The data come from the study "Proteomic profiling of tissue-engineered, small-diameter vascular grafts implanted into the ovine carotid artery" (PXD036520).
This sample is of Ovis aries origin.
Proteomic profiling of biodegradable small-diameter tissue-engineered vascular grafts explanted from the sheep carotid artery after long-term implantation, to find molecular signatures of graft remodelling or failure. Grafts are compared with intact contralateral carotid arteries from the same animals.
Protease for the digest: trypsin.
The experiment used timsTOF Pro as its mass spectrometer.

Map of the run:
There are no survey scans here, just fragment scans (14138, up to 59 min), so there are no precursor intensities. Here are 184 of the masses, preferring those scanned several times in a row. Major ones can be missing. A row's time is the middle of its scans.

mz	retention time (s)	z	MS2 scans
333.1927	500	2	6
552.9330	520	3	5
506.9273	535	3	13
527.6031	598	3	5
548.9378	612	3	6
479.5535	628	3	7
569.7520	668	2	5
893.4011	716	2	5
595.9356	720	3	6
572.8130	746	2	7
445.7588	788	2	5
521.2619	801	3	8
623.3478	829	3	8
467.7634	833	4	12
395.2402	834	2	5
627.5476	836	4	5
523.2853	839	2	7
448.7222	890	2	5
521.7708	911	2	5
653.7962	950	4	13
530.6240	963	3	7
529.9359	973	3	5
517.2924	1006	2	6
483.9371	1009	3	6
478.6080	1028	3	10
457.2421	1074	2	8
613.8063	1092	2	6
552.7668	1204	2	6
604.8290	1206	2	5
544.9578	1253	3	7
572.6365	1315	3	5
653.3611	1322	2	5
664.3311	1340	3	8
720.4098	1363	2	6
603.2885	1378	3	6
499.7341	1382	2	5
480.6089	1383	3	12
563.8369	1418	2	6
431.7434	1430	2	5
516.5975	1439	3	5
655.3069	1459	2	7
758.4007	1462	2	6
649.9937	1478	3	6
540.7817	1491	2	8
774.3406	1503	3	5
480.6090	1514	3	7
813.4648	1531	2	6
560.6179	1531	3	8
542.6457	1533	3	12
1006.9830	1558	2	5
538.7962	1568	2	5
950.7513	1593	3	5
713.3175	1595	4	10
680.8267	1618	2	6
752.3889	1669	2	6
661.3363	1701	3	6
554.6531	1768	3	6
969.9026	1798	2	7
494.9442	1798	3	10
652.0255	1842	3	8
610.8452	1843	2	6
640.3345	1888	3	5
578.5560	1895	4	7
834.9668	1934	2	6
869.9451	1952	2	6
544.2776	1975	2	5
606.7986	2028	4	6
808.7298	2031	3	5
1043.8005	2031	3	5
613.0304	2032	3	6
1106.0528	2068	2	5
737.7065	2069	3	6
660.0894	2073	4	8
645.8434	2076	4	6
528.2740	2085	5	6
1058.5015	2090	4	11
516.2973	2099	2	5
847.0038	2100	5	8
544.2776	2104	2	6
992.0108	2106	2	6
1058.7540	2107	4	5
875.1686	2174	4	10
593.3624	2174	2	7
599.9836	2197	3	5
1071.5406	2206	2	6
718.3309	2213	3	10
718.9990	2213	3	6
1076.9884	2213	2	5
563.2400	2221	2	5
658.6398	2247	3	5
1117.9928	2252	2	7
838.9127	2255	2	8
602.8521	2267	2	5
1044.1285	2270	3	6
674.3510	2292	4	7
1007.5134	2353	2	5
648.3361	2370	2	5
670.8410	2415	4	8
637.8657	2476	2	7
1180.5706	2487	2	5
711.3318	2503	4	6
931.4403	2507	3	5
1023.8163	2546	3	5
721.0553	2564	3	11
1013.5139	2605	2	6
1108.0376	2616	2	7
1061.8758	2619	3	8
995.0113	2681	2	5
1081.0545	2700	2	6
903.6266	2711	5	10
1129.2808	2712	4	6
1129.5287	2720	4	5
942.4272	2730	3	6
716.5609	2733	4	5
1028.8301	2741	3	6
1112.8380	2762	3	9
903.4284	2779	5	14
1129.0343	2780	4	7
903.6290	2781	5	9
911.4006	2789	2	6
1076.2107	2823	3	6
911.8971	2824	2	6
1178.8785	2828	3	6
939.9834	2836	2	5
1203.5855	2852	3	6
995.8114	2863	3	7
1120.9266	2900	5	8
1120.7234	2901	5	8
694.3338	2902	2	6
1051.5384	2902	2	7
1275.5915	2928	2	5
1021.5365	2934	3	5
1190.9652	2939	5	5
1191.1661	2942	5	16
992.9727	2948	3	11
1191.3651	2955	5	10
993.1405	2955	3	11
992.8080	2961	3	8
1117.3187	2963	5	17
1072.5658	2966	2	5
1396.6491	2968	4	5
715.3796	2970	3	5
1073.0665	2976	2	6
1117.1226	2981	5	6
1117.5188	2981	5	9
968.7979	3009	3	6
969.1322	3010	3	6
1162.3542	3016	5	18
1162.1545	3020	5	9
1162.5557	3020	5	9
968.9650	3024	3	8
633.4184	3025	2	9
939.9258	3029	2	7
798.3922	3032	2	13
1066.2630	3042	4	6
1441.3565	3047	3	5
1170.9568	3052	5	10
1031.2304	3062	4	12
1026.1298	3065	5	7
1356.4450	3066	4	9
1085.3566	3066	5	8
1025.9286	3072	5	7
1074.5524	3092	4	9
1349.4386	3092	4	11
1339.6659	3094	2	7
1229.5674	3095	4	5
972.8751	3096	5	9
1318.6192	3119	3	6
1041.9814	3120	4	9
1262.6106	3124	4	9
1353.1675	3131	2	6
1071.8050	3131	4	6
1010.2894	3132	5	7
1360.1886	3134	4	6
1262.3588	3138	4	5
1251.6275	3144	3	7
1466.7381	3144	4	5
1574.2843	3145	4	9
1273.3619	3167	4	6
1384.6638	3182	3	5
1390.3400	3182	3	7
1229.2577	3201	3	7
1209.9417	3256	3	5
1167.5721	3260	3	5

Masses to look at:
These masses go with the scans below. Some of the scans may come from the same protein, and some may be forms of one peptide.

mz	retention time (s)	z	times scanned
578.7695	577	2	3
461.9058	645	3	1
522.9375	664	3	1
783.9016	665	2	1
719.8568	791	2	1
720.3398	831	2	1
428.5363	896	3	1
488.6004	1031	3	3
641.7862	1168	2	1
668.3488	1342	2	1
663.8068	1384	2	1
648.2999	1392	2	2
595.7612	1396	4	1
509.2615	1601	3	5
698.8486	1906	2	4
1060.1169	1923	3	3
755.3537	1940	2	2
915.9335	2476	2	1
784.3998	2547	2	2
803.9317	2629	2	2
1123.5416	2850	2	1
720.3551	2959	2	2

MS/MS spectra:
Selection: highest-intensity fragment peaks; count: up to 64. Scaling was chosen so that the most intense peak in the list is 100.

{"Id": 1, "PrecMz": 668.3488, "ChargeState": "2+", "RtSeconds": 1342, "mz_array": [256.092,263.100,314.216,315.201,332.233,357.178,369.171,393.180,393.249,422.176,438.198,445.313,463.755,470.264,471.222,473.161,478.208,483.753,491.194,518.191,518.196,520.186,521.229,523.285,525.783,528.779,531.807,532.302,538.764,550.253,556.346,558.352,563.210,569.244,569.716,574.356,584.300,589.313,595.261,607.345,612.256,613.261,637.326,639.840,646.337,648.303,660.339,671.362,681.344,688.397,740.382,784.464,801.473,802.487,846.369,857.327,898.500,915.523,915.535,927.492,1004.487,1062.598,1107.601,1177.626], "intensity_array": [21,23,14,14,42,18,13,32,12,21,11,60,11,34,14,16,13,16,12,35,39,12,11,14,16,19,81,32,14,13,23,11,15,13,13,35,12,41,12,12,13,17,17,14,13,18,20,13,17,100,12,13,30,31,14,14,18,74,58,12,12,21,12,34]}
Best candidate: GTDFNLNELKGK
Estimated probability: 0.99
From: Signal recognition particle receptor subunit beta (JEQ12_001804, A0A836AQP3)
Peak labels:
256.092: b3-H2O+
315.201: y3-NH3+
332.233: y3+
357.178: int(LNE)
445.313: y4+
470.264: int(LNEL)
471.222: int(NLNE)
518.191: b5-NH3+
523.285: y9-NH3++
531.807: y9++
556.346: y5-H2O+
574.356: y5+
589.313: y10++
639.840: y11++
648.303: b6+
671.362: y6-NH3+
688.397: y6+
784.464: y7-NH3+
801.473: y7+
898.500: y8-NH3+
915.523: y8+
1004.487: b9+
1062.598: y9+
1177.626: y10+

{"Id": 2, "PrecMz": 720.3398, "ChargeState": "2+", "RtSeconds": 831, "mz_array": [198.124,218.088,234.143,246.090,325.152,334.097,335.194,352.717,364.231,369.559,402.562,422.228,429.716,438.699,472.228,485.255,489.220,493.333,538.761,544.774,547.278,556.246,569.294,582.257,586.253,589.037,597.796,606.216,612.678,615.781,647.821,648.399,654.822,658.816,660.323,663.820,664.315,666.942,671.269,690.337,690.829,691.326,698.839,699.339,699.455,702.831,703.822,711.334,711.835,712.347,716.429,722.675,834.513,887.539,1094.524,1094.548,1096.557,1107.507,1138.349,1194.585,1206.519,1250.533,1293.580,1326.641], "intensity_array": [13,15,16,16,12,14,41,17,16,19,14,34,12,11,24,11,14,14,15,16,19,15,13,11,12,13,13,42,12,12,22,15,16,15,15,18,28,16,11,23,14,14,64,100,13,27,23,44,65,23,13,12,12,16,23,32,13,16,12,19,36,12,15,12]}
Best candidate: [Carbamyl]-AMTNLRQC[Carbamidomethyl]STSK
Estimated probability: 0.80
Other candidates: another sequence or form, 0.20
From: a variant or close relative of Signal recognition particle receptor subunit beta (JEQ12_001804, A0A836AQP3), if the peptide is right
Peak labels:
234.143: y2+
246.090: b2+
335.194: y3+
422.228: y4+
429.716: b7++
538.761: y9-NH3++
547.278: y9++
556.246: b5-H2O+
582.257: y5+
597.796: y10++
711.334: parent-H2O++
711.835: parent-NH3++
712.347: b6-H2O+
1194.585: y10+
1206.519: b10+
1293.580: b11+

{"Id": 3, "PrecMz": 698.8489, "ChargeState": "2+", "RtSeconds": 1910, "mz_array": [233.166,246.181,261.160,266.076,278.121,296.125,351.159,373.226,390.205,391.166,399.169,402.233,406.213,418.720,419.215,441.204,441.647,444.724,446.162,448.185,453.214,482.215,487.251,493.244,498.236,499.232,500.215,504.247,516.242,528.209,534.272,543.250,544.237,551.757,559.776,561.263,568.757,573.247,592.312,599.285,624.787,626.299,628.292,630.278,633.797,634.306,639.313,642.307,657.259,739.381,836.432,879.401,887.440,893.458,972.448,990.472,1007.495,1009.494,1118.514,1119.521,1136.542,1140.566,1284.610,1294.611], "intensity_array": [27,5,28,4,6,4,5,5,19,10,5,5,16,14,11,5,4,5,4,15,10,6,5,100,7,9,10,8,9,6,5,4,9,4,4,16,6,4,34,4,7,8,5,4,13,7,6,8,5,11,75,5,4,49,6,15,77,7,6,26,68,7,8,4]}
Best candidate: IFENGPFVSC[Carbamidomethyl]VK
Estimated probability: 0.99
From: Signal recognition particle receptor subunit beta (JEQ12_001804, A0A836AQP3)
Peak labels:
233.166: a2+
246.181: y2+
261.160: b2+
390.205: b3+
406.213: y3+
418.720: y7++
448.185: int(FENG)
493.244: y4+
504.247: b4+
543.250: b5-H2O+
544.237: b5-NH3+
561.263: b5+
592.312: y5+
633.797: y11-NH3++
642.307: y11++
739.381: y6+
836.432: y7+
893.458: y8+
990.472: y9-NH3+
1007.495: y9+
1119.521: y10-NH3+
1136.542: y10+

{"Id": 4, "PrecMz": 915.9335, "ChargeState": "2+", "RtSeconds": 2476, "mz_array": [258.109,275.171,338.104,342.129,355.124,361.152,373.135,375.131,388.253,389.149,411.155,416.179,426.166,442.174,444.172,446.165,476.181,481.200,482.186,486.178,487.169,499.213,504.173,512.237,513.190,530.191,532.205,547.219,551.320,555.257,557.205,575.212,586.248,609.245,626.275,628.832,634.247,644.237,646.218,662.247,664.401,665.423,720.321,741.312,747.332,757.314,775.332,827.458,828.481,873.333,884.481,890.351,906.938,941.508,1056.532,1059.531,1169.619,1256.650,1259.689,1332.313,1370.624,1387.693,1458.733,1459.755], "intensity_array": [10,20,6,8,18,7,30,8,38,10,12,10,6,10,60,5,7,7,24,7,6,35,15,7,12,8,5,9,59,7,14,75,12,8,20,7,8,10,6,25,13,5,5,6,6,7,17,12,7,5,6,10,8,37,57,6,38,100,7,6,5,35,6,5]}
Best candidate: GEADAMSLDGGYLYIAGK
Estimated probability: 0.99
From: Signal recognition particle receptor subunit beta (JEQ12_001804, A0A836AQP3)
Peak labels:
258.109: b3+
275.171: y3+
355.124: b4-H2O+
373.135: b4+
388.253: y4+
389.149: int(ADAM)
416.179: a5+
426.166: b5-H2O+
444.172: b5+
547.219: a6+
551.320: y5+
557.205: b6-H2O+
575.212: b6+
628.832: y12++
634.247: a7+
644.237: b7-H2O+
662.247: b7+
664.401: y6+
747.332: a8+
757.314: b8-H2O+
775.332: b8+
827.458: y7+
884.481: y8+
890.351: b9+
906.938: parent-H2O++
941.508: y9+
1056.532: y10+
1169.619: y11+
1256.650: y12+
1387.693: y13+
1458.733: y14+

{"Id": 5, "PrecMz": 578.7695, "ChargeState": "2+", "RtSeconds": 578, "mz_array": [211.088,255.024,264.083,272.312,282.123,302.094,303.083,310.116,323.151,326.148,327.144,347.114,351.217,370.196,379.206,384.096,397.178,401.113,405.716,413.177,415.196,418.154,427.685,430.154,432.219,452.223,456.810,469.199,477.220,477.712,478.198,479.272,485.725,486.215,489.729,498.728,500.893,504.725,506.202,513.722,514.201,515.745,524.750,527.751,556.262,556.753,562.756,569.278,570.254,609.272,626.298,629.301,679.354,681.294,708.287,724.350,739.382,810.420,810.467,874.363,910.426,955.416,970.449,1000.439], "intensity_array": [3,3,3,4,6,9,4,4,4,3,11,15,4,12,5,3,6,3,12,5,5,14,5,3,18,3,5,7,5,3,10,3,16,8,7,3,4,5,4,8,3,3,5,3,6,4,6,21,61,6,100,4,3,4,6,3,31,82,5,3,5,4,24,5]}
Best candidate: WC[Carbamidomethyl]AIGHQER
Estimated probability: 0.99
From: Signal recognition particle receptor subunit beta (JEQ12_001804, A0A836AQP3)
Peak labels:
347.114: b2+
370.196: y6++
379.206: int(AIGH)
405.716: y7++
415.196: y3-NH3+
418.154: b3+
432.219: y3+
477.220: y8-NH3++
485.725: y8++
569.278: y4+
570.254: parent-NH3++
609.272: y5-NH3+
626.298: y5+
739.382: y6+
810.420: y7+
970.449: y8+

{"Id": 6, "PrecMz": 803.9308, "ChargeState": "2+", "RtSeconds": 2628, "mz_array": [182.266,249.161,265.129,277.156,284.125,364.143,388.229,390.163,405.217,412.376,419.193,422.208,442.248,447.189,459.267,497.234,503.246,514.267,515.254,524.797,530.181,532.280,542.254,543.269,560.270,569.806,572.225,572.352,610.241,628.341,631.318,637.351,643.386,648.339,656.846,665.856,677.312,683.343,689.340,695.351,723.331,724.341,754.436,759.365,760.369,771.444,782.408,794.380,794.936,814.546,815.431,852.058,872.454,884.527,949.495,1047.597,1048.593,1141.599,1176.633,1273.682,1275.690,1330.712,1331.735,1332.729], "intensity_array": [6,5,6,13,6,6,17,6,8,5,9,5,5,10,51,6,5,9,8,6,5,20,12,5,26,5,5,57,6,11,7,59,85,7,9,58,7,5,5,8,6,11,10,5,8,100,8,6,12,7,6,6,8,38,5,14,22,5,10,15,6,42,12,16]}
Best candidate: YLGPEYLQAIANVR
Estimated probability: 0.99
From: Signal recognition particle receptor subunit beta (JEQ12_001804, A0A836AQP3)
Peak labels:
249.161: a2+
277.156: b2+
284.125: int(GPE)
388.229: y3+
390.163: int(PEY)
447.189: int(GPEY)
459.267: y4+
503.246: int(PEYL)
542.254: b5-H2O+
560.270: b5+
572.352: y5+
628.341: y11-H2O++
637.351: y11++
643.386: y6+
656.846: y12-H2O++
665.856: y12++
723.331: b6+
771.444: y7+
884.527: y8+
1047.597: y9+
1176.633: y10+
1273.682: y11+
1330.712: y12+

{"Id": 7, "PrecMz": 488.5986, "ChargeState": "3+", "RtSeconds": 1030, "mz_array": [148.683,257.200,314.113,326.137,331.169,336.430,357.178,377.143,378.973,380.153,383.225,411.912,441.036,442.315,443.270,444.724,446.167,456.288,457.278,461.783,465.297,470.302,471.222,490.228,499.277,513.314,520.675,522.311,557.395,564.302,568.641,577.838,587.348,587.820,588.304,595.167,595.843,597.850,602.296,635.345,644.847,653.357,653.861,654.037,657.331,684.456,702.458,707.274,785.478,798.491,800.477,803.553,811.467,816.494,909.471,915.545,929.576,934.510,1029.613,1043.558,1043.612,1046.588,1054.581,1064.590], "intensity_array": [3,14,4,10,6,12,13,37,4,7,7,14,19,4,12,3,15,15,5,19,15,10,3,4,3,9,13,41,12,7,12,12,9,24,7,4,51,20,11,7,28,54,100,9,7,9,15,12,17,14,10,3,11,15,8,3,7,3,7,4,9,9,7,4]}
Compared with scan 1, the neutral mass is about 128.09 Da heavier. Shifted by that mass, divided by the ion's charge: that scan's y5+ to 702.458 (y6+ here), y6+ to 816.494 (y7+ here), y7+ to 929.576 (y8+ here), y8+ to 1043.612 (y9+ here), y9++ to 595.843 (y10++ here).
Best candidate: GTDFNLNELKGKK
Estimated probability: 0.99
From: Signal recognition particle receptor subunit beta (JEQ12_001804, A0A836AQP3)
Peak labels:
357.178: int(LNE)
377.143: int(DFN)
442.315: y4-H2O+
456.288: y8-H2O++
465.297: y8++
490.228: int(DFNL)
513.314: y9-H2O++
522.311: y9++
595.843: y10++
644.847: y11-NH3++
653.357: y11++
702.458: y6+
798.491: y7-H2O+
816.494: y7+
929.576: y8+
1043.612: y9+

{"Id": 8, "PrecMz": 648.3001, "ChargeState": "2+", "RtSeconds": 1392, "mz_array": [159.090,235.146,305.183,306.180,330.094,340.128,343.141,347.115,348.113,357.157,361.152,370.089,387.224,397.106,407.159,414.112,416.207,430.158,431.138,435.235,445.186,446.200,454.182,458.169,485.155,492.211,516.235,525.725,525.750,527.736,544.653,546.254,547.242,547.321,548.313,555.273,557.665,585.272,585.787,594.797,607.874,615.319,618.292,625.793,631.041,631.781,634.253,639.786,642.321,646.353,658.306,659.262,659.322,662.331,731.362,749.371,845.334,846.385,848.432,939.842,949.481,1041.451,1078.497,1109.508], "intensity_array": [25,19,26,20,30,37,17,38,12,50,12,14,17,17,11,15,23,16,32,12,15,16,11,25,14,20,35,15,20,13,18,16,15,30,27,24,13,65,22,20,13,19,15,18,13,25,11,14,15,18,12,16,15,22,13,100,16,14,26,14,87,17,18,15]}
Best candidate: WC[Carbamidomethyl]TVSDLEASK
Estimated probability: 0.99
From: Signal recognition particle receptor subunit beta (JEQ12_001804, A0A836AQP3)
Peak labels:
159.090: W immonium
305.183: y3+
343.141: int(C[Carbamidomethyl]TV-H2O)
347.115: b2+
361.152: int(C[Carbamidomethyl]TV)
416.207: y4-H2O+
430.158: b3-H2O+
546.254: y10-H2O++
639.786: parent-NH3++
662.331: y6+
731.362: y7-H2O+
749.371: y7+
848.432: y8+
949.481: y9+
1109.508: y10+

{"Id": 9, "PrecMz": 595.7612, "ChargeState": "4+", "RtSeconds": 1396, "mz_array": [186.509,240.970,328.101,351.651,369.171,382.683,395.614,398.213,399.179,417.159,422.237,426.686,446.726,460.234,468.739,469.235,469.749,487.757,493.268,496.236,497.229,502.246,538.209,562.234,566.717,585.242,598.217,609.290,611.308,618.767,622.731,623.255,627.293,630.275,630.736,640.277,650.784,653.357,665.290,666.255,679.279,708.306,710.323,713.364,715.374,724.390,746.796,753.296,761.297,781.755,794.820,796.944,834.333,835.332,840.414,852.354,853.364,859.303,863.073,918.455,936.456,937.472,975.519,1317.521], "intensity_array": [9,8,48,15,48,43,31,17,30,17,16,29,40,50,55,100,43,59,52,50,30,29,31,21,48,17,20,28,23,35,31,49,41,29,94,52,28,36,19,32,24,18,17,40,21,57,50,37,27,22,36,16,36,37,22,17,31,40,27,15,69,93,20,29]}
Best candidate: GTDKC[Carbamidomethyl]AC[Carbamidomethyl]SNHEPYFGYAGAFK
Estimated probability: 0.90
From: Signal recognition particle receptor subunit beta (JEQ12_001804, A0A836AQP3)
Peak labels:
422.237: y4+
493.268: y5+
562.234: b5+
630.736: b11++
679.279: b12++
713.364: y7+
834.333: b14++

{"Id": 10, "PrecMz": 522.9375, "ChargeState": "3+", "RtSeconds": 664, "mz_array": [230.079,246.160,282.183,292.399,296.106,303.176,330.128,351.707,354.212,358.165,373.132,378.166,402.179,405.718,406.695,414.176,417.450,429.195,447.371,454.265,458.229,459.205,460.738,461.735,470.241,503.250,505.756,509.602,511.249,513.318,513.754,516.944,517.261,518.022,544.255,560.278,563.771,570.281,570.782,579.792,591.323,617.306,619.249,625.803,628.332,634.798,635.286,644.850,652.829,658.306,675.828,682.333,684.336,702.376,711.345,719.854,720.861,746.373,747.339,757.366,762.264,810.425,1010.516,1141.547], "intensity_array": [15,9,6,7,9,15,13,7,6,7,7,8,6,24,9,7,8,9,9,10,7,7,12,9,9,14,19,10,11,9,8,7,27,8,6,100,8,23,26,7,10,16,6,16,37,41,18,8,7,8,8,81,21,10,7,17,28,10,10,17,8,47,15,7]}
Best candidate: KAVEEAEKC[Carbamidomethyl]YLAR
Estimated probability: 0.99
From: a variant or close relative of Signal recognition particle receptor subunit beta (JEQ12_001804, A0A836AQP3)
Peak labels:
246.160: y2+
282.183: b3-NH3+
330.128: int(EEA)
405.718: y6++
429.195: int(AVEE)
461.735: y7-NH3++
470.241: y7++
505.756: y8++
517.261: parent-NH3+++
570.281: y9++
570.782: y9++ isotope
625.803: y10-H2O++
628.332: b6+
634.798: y10++
675.828: y11-NH3++
682.333: y5+
684.336: y11++
711.345: y12-NH3++
719.854: y12++
757.366: b7+
810.425: y6+
1010.516: y8+

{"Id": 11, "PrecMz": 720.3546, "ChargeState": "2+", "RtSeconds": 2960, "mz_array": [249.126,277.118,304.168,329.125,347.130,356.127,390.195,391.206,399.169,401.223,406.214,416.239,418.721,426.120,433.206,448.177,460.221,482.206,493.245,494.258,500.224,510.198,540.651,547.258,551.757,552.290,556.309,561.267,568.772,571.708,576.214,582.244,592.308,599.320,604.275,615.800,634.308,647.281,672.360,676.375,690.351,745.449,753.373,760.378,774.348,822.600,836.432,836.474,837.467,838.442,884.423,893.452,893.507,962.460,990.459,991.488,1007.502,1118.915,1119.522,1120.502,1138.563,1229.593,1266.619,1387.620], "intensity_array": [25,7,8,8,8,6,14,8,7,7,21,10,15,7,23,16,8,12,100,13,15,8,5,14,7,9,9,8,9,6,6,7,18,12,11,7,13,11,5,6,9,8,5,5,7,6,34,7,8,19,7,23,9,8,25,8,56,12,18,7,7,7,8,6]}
Compared with scan 3, this peptide measures about 43.01 Da heavier. Shared peaks include scan 3's y3+, y4+, y5+, y7+, y7++, y8+ and y9+. Shifted by that mass: that scan's b2+ to 304.168, b3+ to 433.206, b4+ to 547.258, b5+ to 604.275.
Best candidate: [Carbamyl]-IFENGPFVSC[Carbamidomethyl]VK
Estimated probability: 0.90
From: Signal recognition particle receptor subunit beta (JEQ12_001804, A0A836AQP3)
Peak labels:
249.126: int(FE-CO)
277.118: int(FE)
304.168: b2+
406.214: y3+
418.721: y7++
433.206: b3+
493.245: y4+
547.258: b4+
568.772: y10++
592.308: y5+
604.275: b5+
836.432: y7+
893.452: y8+
990.459: y9-NH3+
1007.502: y9+
1119.522: y10-NH3+

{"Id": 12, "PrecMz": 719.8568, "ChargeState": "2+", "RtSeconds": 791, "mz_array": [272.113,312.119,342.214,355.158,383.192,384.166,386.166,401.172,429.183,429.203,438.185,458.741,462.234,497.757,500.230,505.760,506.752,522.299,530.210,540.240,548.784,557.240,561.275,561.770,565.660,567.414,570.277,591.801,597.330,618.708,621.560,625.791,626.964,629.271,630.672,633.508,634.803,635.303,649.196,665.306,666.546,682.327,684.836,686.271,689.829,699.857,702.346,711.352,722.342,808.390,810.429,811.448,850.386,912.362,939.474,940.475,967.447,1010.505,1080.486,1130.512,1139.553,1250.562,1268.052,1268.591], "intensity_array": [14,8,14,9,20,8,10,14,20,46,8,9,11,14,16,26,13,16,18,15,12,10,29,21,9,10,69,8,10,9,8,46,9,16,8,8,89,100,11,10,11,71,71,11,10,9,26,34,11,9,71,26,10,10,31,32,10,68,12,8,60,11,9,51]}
Relative to scan 10, this peptide measures about 128.09 Da lighter. Recurring here: scan 10's y5+, y6+, y8+, y8++, y9++ and y10++. Shifted by that mass: scan 10's b6+ to 500.230 (b5+ here), b7+ to 629.271 (b6+ here).
Best candidate: AVEEAEKC[Carbamidomethyl]YLAR
Estimated probability: 0.99
From: a variant or close relative of Signal recognition particle receptor subunit beta (JEQ12_001804, A0A836AQP3)
Peak labels:
342.214: y3-NH3+
429.203: b4+
500.230: b5+
505.760: y8++
522.299: y4+
561.275: y9-H2O++
561.770: y9-NH3++
570.277: y9++
625.791: y10-H2O++
629.271: b6+
634.803: y10++
635.303: y10++ isotope
665.306: y5-NH3+
682.327: y5+
711.352: parent-NH3++
810.429: y6+
939.474: y7+
940.475: y7+ isotope
1010.505: y8+
1080.486: b9+
1139.553: y9+
1250.562: y10-H2O+
1268.591: y10+

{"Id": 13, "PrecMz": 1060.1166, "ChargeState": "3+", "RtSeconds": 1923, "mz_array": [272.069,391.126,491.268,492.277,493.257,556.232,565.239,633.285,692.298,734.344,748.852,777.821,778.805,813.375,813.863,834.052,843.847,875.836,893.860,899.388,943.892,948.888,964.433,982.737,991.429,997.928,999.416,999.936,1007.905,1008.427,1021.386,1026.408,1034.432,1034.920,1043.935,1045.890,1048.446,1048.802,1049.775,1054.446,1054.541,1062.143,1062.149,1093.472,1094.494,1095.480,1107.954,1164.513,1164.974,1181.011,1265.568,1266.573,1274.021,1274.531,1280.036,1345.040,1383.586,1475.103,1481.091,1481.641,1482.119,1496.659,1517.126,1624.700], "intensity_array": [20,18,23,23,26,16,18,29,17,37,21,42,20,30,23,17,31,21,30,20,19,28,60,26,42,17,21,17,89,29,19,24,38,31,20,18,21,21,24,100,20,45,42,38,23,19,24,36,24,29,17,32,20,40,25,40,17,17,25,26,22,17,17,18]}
Best candidate: TKC[Carbamidomethyl]DQWSGFSGGAIEC[Carbamidomethyl]ETAENTEEC[Carbamidomethyl]IAK
Estimated probability: 0.90
From: Signal recognition particle receptor subunit beta (JEQ12_001804, A0A836AQP3)
Peak labels:
391.126: int(C[Carbamidomethyl]ET)
491.268: y4+
633.285: y11++
777.821: y13++
948.888: b17-NH3++
964.433: y8+
991.429: y18++
999.416: b18-NH3++
1007.905: b18++
1034.432: b19-H2O++
1034.920: b19-NH3++
1054.446: parent-NH3+++
1093.472: y9+
1107.954: b20++
1164.513: y10+
1164.974: b21++
1265.568: y11+
1280.036: b23++
1475.103: y26++
1481.091: b26++
1624.700: b15+

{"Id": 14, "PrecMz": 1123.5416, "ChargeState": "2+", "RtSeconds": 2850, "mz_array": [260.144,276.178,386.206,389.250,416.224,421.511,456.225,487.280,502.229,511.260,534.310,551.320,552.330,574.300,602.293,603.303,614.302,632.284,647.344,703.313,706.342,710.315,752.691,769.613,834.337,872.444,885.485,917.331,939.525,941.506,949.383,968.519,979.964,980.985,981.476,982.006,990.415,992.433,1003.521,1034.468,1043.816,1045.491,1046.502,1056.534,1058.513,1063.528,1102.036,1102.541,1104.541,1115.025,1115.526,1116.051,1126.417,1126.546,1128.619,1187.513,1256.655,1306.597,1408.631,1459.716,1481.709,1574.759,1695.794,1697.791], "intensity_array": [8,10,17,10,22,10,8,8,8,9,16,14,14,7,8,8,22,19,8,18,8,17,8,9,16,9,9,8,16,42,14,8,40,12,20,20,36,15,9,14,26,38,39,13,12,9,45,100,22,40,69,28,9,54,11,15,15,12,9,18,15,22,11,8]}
Best candidate: [Carbamyl]-IMKGEADAMSLDGGYLYIAGK
Estimated probability: 0.35
Other candidates: another sequence or form, 0.65
From: a variant or close relative of Signal recognition particle receptor subunit beta (JEQ12_001804, A0A836AQP3), if the peptide is right
Peak labels:
260.144: a2+
386.206: int(KGEA)
416.224: b3+
456.225: b4-NH3+
551.320: y5+
574.300: a5+
602.293: b5+
710.315: b14++
941.506: y9+
979.964: y19++
1045.491: y20++
1056.534: y10+
1115.025: parent-NH3++
1115.526: parent-NH3++ isotope
1256.655: y12+
1695.794: b16+

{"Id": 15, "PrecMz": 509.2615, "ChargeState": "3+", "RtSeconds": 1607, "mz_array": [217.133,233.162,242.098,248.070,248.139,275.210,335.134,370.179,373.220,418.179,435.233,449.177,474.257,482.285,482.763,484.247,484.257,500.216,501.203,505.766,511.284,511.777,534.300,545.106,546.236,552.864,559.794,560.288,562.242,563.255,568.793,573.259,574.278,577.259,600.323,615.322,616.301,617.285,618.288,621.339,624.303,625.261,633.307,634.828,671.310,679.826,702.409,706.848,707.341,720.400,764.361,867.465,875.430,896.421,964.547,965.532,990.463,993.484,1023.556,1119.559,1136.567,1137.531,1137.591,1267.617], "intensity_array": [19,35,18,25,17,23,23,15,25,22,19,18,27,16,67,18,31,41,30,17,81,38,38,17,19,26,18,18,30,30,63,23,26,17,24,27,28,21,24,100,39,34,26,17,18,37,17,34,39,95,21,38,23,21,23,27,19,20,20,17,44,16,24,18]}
Best candidate: IFEN[Deamidated]GPFVSC[Carbamidomethyl]VKK
Estimated probability: 0.98
From: Signal recognition particle receptor subunit beta (JEQ12_001804, A0A836AQP3)
Peak labels:
233.162: a2+
248.070: int(SC[Carbamidomethyl])
275.210: y2+
474.257: y8-NH3++
482.763: y8++
511.284: y9++
534.300: y4+
559.794: y10-H2O++
560.288: y10-NH3++
562.242: b5+
568.793: y10++
621.339: y5+
624.303: y11-H2O++
633.307: y11++
702.409: y6-H2O+
706.848: y12++
720.400: y6+
867.465: y7+
964.547: y8+
1119.559: y10-NH3+
1136.567: y10+

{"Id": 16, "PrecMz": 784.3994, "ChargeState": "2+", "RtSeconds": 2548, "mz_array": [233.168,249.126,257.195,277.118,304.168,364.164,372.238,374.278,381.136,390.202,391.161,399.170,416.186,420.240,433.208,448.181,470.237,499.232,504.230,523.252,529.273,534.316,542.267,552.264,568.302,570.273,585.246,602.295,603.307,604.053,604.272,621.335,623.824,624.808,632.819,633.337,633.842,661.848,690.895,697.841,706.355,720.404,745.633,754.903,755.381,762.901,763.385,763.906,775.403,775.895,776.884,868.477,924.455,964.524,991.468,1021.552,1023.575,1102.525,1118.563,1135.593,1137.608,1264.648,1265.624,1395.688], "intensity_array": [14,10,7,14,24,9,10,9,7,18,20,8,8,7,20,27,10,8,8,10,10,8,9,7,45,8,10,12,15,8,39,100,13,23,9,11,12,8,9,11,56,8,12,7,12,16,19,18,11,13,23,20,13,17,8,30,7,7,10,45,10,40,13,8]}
Against scan 11, the neutral mass is about 128.09 Da heavier. Shared peaks include scan 11's b2+, b3+ and b5+. Moved by the same mass: scan 11's y3+ to 534.316 (y4+ here), y4+ to 621.335 (y5+ here), y5+ to 720.404 (y6+ here), y7+ to 964.524 (y8+ here), y8+ to 1021.552 (y9+ here).
Best candidate: [Carbamyl]-IFENGPFVSC[Carbamidomethyl]VKK
Estimated probability: 0.90
From: Signal recognition particle receptor subunit beta (JEQ12_001804, A0A836AQP3)
Peak labels:
257.195: y2-H2O+
277.118: int(FE)
304.168: b2+
374.278: y3+
391.161: int(FEN)
433.208: b3+
448.181: int(FENG)
534.316: y4+
568.302: y10++
604.272: b5+
621.335: y5+
623.824: y11-H2O++
632.819: y11++
697.841: y12-NH3++
706.355: y12++
720.404: y6+
775.403: parent-H2O++
775.895: parent-NH3++
964.524: y8+
1021.552: y9+
1118.563: y10-NH3+
1135.593: y10+
1264.648: y11+

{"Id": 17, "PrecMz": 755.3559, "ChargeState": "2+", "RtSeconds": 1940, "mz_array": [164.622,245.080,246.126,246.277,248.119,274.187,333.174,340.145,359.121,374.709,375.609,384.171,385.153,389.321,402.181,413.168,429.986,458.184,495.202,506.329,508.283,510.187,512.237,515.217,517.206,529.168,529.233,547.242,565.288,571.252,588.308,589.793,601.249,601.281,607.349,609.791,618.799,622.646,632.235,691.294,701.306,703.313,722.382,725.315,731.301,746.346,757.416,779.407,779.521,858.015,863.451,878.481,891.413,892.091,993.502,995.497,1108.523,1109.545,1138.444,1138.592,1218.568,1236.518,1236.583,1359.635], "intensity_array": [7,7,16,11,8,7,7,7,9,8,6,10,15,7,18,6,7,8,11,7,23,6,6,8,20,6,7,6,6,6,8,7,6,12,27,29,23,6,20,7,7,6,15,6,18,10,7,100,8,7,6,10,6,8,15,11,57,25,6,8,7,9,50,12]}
Best candidate: C[Carbamidomethyl]LQDDVGDVSFVR
Estimated probability: 0.99
From: Signal recognition particle receptor subunit beta (JEQ12_001804, A0A836AQP3)
Peak labels:
246.126: a2+
274.187: y2+
359.121: int(QDD)
384.171: b3-H2O+
385.153: b3-NH3+
402.181: b3+
458.184: int(QDDV)
508.283: y4+
517.206: b4+
607.349: y5+
609.791: y11-H2O++
618.799: y11++
632.235: b5+
722.382: y6+
731.301: b6+
746.346: parent-H2O++
779.407: y7+
878.481: y8+
993.502: y9+
1108.523: y10+
1218.568: y11-H2O+
1236.518: b11+
1236.583: y11+

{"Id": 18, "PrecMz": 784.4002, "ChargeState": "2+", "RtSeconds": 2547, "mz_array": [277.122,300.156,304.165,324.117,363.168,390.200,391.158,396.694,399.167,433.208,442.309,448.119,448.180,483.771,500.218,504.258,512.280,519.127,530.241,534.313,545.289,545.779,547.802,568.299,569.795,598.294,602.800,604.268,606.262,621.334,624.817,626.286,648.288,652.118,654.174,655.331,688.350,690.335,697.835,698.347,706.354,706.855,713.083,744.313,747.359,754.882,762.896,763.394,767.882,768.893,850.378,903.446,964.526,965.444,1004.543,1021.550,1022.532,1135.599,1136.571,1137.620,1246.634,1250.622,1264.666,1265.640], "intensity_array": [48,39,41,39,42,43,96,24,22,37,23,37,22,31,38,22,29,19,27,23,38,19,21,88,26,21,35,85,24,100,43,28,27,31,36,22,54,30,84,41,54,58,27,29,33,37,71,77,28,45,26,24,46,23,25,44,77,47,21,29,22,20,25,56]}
The same precursor as scan 16 and at about the same time. Recurring here: that scan's b5+, y4+, y5+, y8+, y9+, y10+, y10++ and y12++.
Best candidate: [Carbamyl]-IFENGPFVSC[Carbamidomethyl]VKK
Estimated probability: 0.90
From: Signal recognition particle receptor subunit beta (JEQ12_001804, A0A836AQP3)
Peak labels:
304.165: b2+
391.158: int(FEN)
433.208: b3+
448.180: int(FENG)
534.313: y4+
568.299: y10++
604.268: b5+
621.334: y5+
697.835: y12-NH3++
706.354: y12++
706.855: y12++ isotope
964.526: y8+
1021.550: y9+
1135.599: y10+
1246.634: y11-H2O+

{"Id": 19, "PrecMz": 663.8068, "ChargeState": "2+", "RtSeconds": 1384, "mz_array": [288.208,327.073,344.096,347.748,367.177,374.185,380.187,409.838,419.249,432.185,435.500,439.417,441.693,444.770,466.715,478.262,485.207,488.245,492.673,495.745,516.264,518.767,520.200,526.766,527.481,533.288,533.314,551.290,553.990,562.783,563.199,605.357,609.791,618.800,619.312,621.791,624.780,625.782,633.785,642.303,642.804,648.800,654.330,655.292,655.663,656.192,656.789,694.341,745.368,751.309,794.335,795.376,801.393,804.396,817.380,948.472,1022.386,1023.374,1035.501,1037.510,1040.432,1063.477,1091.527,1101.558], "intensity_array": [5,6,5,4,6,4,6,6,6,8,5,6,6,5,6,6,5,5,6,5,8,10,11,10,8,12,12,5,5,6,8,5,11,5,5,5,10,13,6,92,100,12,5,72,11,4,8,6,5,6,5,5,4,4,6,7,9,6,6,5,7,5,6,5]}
Best candidate: [Carbamyl]-C[Carbamidomethyl]ASFRENMLR
Estimated probability: 0.35
Other candidates: another sequence or form, 0.65
From: Signal recognition particle receptor subunit beta (JEQ12_001804, A0A836AQP3), if the peptide is right
Peak labels:
288.208: y2+
344.096: b3-H2O+
419.249: y3+
516.264: y4-NH3+
520.200: b8++
526.766: y8++
533.288: y4+
655.292: parent-NH3++
794.335: b6+
801.393: y6-NH3+
948.472: y7-NH3+
1022.386: b8-NH3+
1035.501: y8-NH3+

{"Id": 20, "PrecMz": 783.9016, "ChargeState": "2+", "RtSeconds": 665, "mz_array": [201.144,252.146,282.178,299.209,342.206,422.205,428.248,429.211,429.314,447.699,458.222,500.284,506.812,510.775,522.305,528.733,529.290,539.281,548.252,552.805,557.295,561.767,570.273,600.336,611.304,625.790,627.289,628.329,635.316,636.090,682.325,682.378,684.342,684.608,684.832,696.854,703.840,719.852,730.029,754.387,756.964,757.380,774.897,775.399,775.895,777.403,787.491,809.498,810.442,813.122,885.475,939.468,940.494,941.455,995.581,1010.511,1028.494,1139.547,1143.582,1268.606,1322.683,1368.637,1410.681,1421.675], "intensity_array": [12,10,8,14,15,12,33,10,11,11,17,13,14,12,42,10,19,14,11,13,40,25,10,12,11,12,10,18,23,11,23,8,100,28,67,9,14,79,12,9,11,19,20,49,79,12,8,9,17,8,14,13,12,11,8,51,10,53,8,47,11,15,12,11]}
Same neutral mass as scan 10, at another charge and at about the same time. Shared peaks include that scan's b6+, b7+, y5+, y6+, y8+, y9++, y11++ and y12++.
Best candidate: KAVEEAEKC[Carbamidomethyl]YLAR
Estimated probability: 0.99
From: a variant or close relative of Signal recognition particle receptor subunit beta (JEQ12_001804, A0A836AQP3)
Peak labels:
282.178: b3-NH3+
299.209: b3+
428.248: b4+
458.222: int(EAEK)
522.305: y4+
539.281: b5-H2O+
557.295: b5+
561.767: y9-NH3++
570.273: y9++
600.336: a6+
611.304: b6-NH3+
625.790: y10-H2O++
628.329: b6+
682.325: y5+
684.342: y11++
696.854: b12++
719.852: y12++
757.380: b7+
774.897: parent-H2O++
775.399: parent-NH3++
775.895: parent-NH3++ isotope
810.442: y6+
885.475: b8+
939.468: y7+
1010.511: y8+
1139.547: y9+
1268.606: y10+
1421.675: y12-NH3+

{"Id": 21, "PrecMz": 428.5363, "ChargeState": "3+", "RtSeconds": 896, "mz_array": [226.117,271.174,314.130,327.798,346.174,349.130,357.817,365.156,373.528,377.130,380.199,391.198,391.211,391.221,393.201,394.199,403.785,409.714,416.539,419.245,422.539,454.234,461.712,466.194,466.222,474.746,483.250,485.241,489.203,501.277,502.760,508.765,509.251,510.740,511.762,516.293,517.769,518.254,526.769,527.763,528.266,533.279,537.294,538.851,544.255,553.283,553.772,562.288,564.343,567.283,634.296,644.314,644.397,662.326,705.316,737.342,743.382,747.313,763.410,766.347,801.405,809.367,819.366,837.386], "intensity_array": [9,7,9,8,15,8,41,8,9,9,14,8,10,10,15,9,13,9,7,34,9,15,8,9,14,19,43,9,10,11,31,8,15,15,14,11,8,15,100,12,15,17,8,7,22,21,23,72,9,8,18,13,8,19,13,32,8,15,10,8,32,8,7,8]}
Best candidate: C[Carbamidomethyl]ASFRENMLR
Estimated probability: 0.99
From: Signal recognition particle receptor subunit beta (JEQ12_001804, A0A836AQP3)
Peak labels:
271.174: y2-NH3+
409.714: y6++
419.245: y3+
422.539: parent-H2O+++
474.746: y7-NH3++
483.250: y7++
517.769: y8-H2O++
518.254: y8-NH3++
526.769: y8++
533.279: y4+
553.283: y9-H2O++
553.772: y9-NH3++
562.288: y9++
644.314: y5-H2O+
662.326: y5+
801.405: y6-NH3+

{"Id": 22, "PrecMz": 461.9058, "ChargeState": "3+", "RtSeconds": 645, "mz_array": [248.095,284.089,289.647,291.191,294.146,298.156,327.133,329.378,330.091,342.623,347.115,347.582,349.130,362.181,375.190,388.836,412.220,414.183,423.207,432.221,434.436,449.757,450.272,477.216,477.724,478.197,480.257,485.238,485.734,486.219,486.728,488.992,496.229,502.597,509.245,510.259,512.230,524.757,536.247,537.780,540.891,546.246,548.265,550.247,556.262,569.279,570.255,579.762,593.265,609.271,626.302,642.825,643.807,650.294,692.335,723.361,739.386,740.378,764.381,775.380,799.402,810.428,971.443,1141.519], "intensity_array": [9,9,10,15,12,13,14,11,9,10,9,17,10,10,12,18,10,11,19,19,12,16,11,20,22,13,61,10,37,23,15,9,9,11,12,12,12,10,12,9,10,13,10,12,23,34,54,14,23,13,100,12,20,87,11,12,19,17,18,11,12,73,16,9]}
Relative to scan 5, this peptide measures about 227.17 Da heavier. Recurring here: that scan's y3+, y4+, y5+, y6+, y7+ and y8++.
Best candidate: VKWC[Carbamidomethyl]AIGHQER
Estimated probability: 0.99
From: Signal recognition particle receptor subunit beta (JEQ12_001804, A0A836AQP3)
Peak labels:
432.221: y3+
477.216: y8-NH3++
485.734: y8++
546.246: int(KWC[Carbamidomethyl]A)
569.279: y4+
570.255: y9-NH3++
609.271: y5-NH3+
626.302: y5+
739.386: y6+
810.428: y7+

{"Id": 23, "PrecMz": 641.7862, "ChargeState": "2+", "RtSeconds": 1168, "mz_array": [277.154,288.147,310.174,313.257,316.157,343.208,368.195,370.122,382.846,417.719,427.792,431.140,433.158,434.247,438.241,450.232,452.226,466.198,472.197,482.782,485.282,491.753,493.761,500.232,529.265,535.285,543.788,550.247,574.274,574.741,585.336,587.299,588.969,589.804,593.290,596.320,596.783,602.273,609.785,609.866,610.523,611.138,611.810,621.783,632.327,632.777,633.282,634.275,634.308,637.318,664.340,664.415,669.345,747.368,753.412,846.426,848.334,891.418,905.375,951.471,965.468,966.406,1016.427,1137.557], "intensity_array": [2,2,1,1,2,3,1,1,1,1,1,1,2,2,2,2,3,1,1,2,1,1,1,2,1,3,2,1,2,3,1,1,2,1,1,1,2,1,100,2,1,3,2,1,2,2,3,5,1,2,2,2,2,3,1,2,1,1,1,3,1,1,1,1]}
Best candidate: C[Pyro-carbamidomethyl]ASFRENM[Oxidation]LR
Estimated probability: 0.30
Other candidates: another sequence or form, 0.70
From: Signal recognition particle receptor subunit beta (JEQ12_001804, A0A836AQP3), if the peptide is right
Peak labels:
417.719: y6++
431.140: b4-H2O+
485.282: y4-CH4SO+
609.785: parent-CH4SO++
632.777: parent-H2O++
633.282: parent-NH3++
848.334: b7+

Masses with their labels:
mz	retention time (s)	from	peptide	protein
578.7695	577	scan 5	WC[Carbamidomethyl]AIGHQER	Signal recognition particle receptor subunit beta (A0A836AQP3)
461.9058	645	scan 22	VKWC[Carbamidomethyl]AIGHQER	Signal recognition particle receptor subunit beta (A0A836AQP3)
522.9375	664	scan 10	KAVEEAEKC[Carbamidomethyl]YLAR	a variant or close relative of Signal recognition particle receptor subunit beta (A0A836AQP3)
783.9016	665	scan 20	KAVEEAEKC[Carbamidomethyl]YLAR	a variant or close relative of Signal recognition particle receptor subunit beta (A0A836AQP3)
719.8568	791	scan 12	AVEEAEKC[Carbamidomethyl]YLAR	a variant or close relative of Signal recognition particle receptor subunit beta (A0A836AQP3)
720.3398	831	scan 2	[Carbamyl]-AMTNLRQC[Carbamidomethyl]STSK (uncertain)	a variant or close relative of Signal recognition particle receptor subunit beta (A0A836AQP3), if the peptide is right
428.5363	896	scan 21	C[Carbamidomethyl]ASFRENMLR	Signal recognition particle receptor subunit beta (A0A836AQP3)
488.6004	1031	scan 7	GTDFNLNELKGKK	Signal recognition particle receptor subunit beta (A0A836AQP3)
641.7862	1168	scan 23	C[Pyro-carbamidomethyl]ASFRENM[Oxidation]LR (only a guess)	Signal recognition particle receptor subunit beta (A0A836AQP3), if the peptide is right
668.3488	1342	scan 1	GTDFNLNELKGK	Signal recognition particle receptor subunit beta (A0A836AQP3)
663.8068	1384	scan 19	[Carbamyl]-C[Carbamidomethyl]ASFRENMLR (only a guess)	Signal recognition particle receptor subunit beta (A0A836AQP3), if the peptide is right
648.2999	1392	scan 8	WC[Carbamidomethyl]TVSDLEASK	Signal recognition particle receptor subunit beta (A0A836AQP3)
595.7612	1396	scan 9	GTDKC[Carbamidomethyl]AC[Carbamidomethyl]SNHEPYFGYAGAFK	Signal recognition particle receptor subunit beta (A0A836AQP3)
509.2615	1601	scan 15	IFEN[Deamidated]GPFVSC[Carbamidomethyl]VKK	Signal recognition particle receptor subunit beta (A0A836AQP3)
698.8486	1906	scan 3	IFENGPFVSC[Carbamidomethyl]VK	Signal recognition particle receptor subunit beta (A0A836AQP3)
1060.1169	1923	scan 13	TKC[Carbamidomethyl]DQWSGFSGGAIEC[Carbamidomethyl]ETAENTEEC[Carbamidomethyl]IAK	Signal recognition particle receptor subunit beta (A0A836AQP3)
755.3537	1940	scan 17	C[Carbamidomethyl]LQDDVGDVSFVR	Signal recognition particle receptor subunit beta (A0A836AQP3)
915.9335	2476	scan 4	GEADAMSLDGGYLYIAGK	Signal recognition particle receptor subunit beta (A0A836AQP3)
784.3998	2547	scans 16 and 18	[Carbamyl]-IFENGPFVSC[Carbamidomethyl]VKK	Signal recognition particle receptor subunit beta (A0A836AQP3)
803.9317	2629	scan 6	YLGPEYLQAIANVR	Signal recognition particle receptor subunit beta (A0A836AQP3)
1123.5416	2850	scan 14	[Carbamyl]-IMKGEADAMSLDGGYLYIAGK (only a guess)	a variant or close relative of Signal recognition particle receptor subunit beta (A0A836AQP3), if the peptide is right
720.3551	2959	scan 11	[Carbamyl]-IFENGPFVSC[Carbamidomethyl]VK	Signal recognition particle receptor subunit beta (A0A836AQP3)

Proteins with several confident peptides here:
- Scans 1, 3, 4, 5, 6, 7, 8, 9, 10, 11, 12, 13, 15, 16, 17, 18, 20, 21 and 22: 15 peptides of Signal recognition particle receptor subunit beta (JEQ12_001804, A0A836AQP3) or of its close relatives. Scans 2, 14, 19 and 23 may belong here too.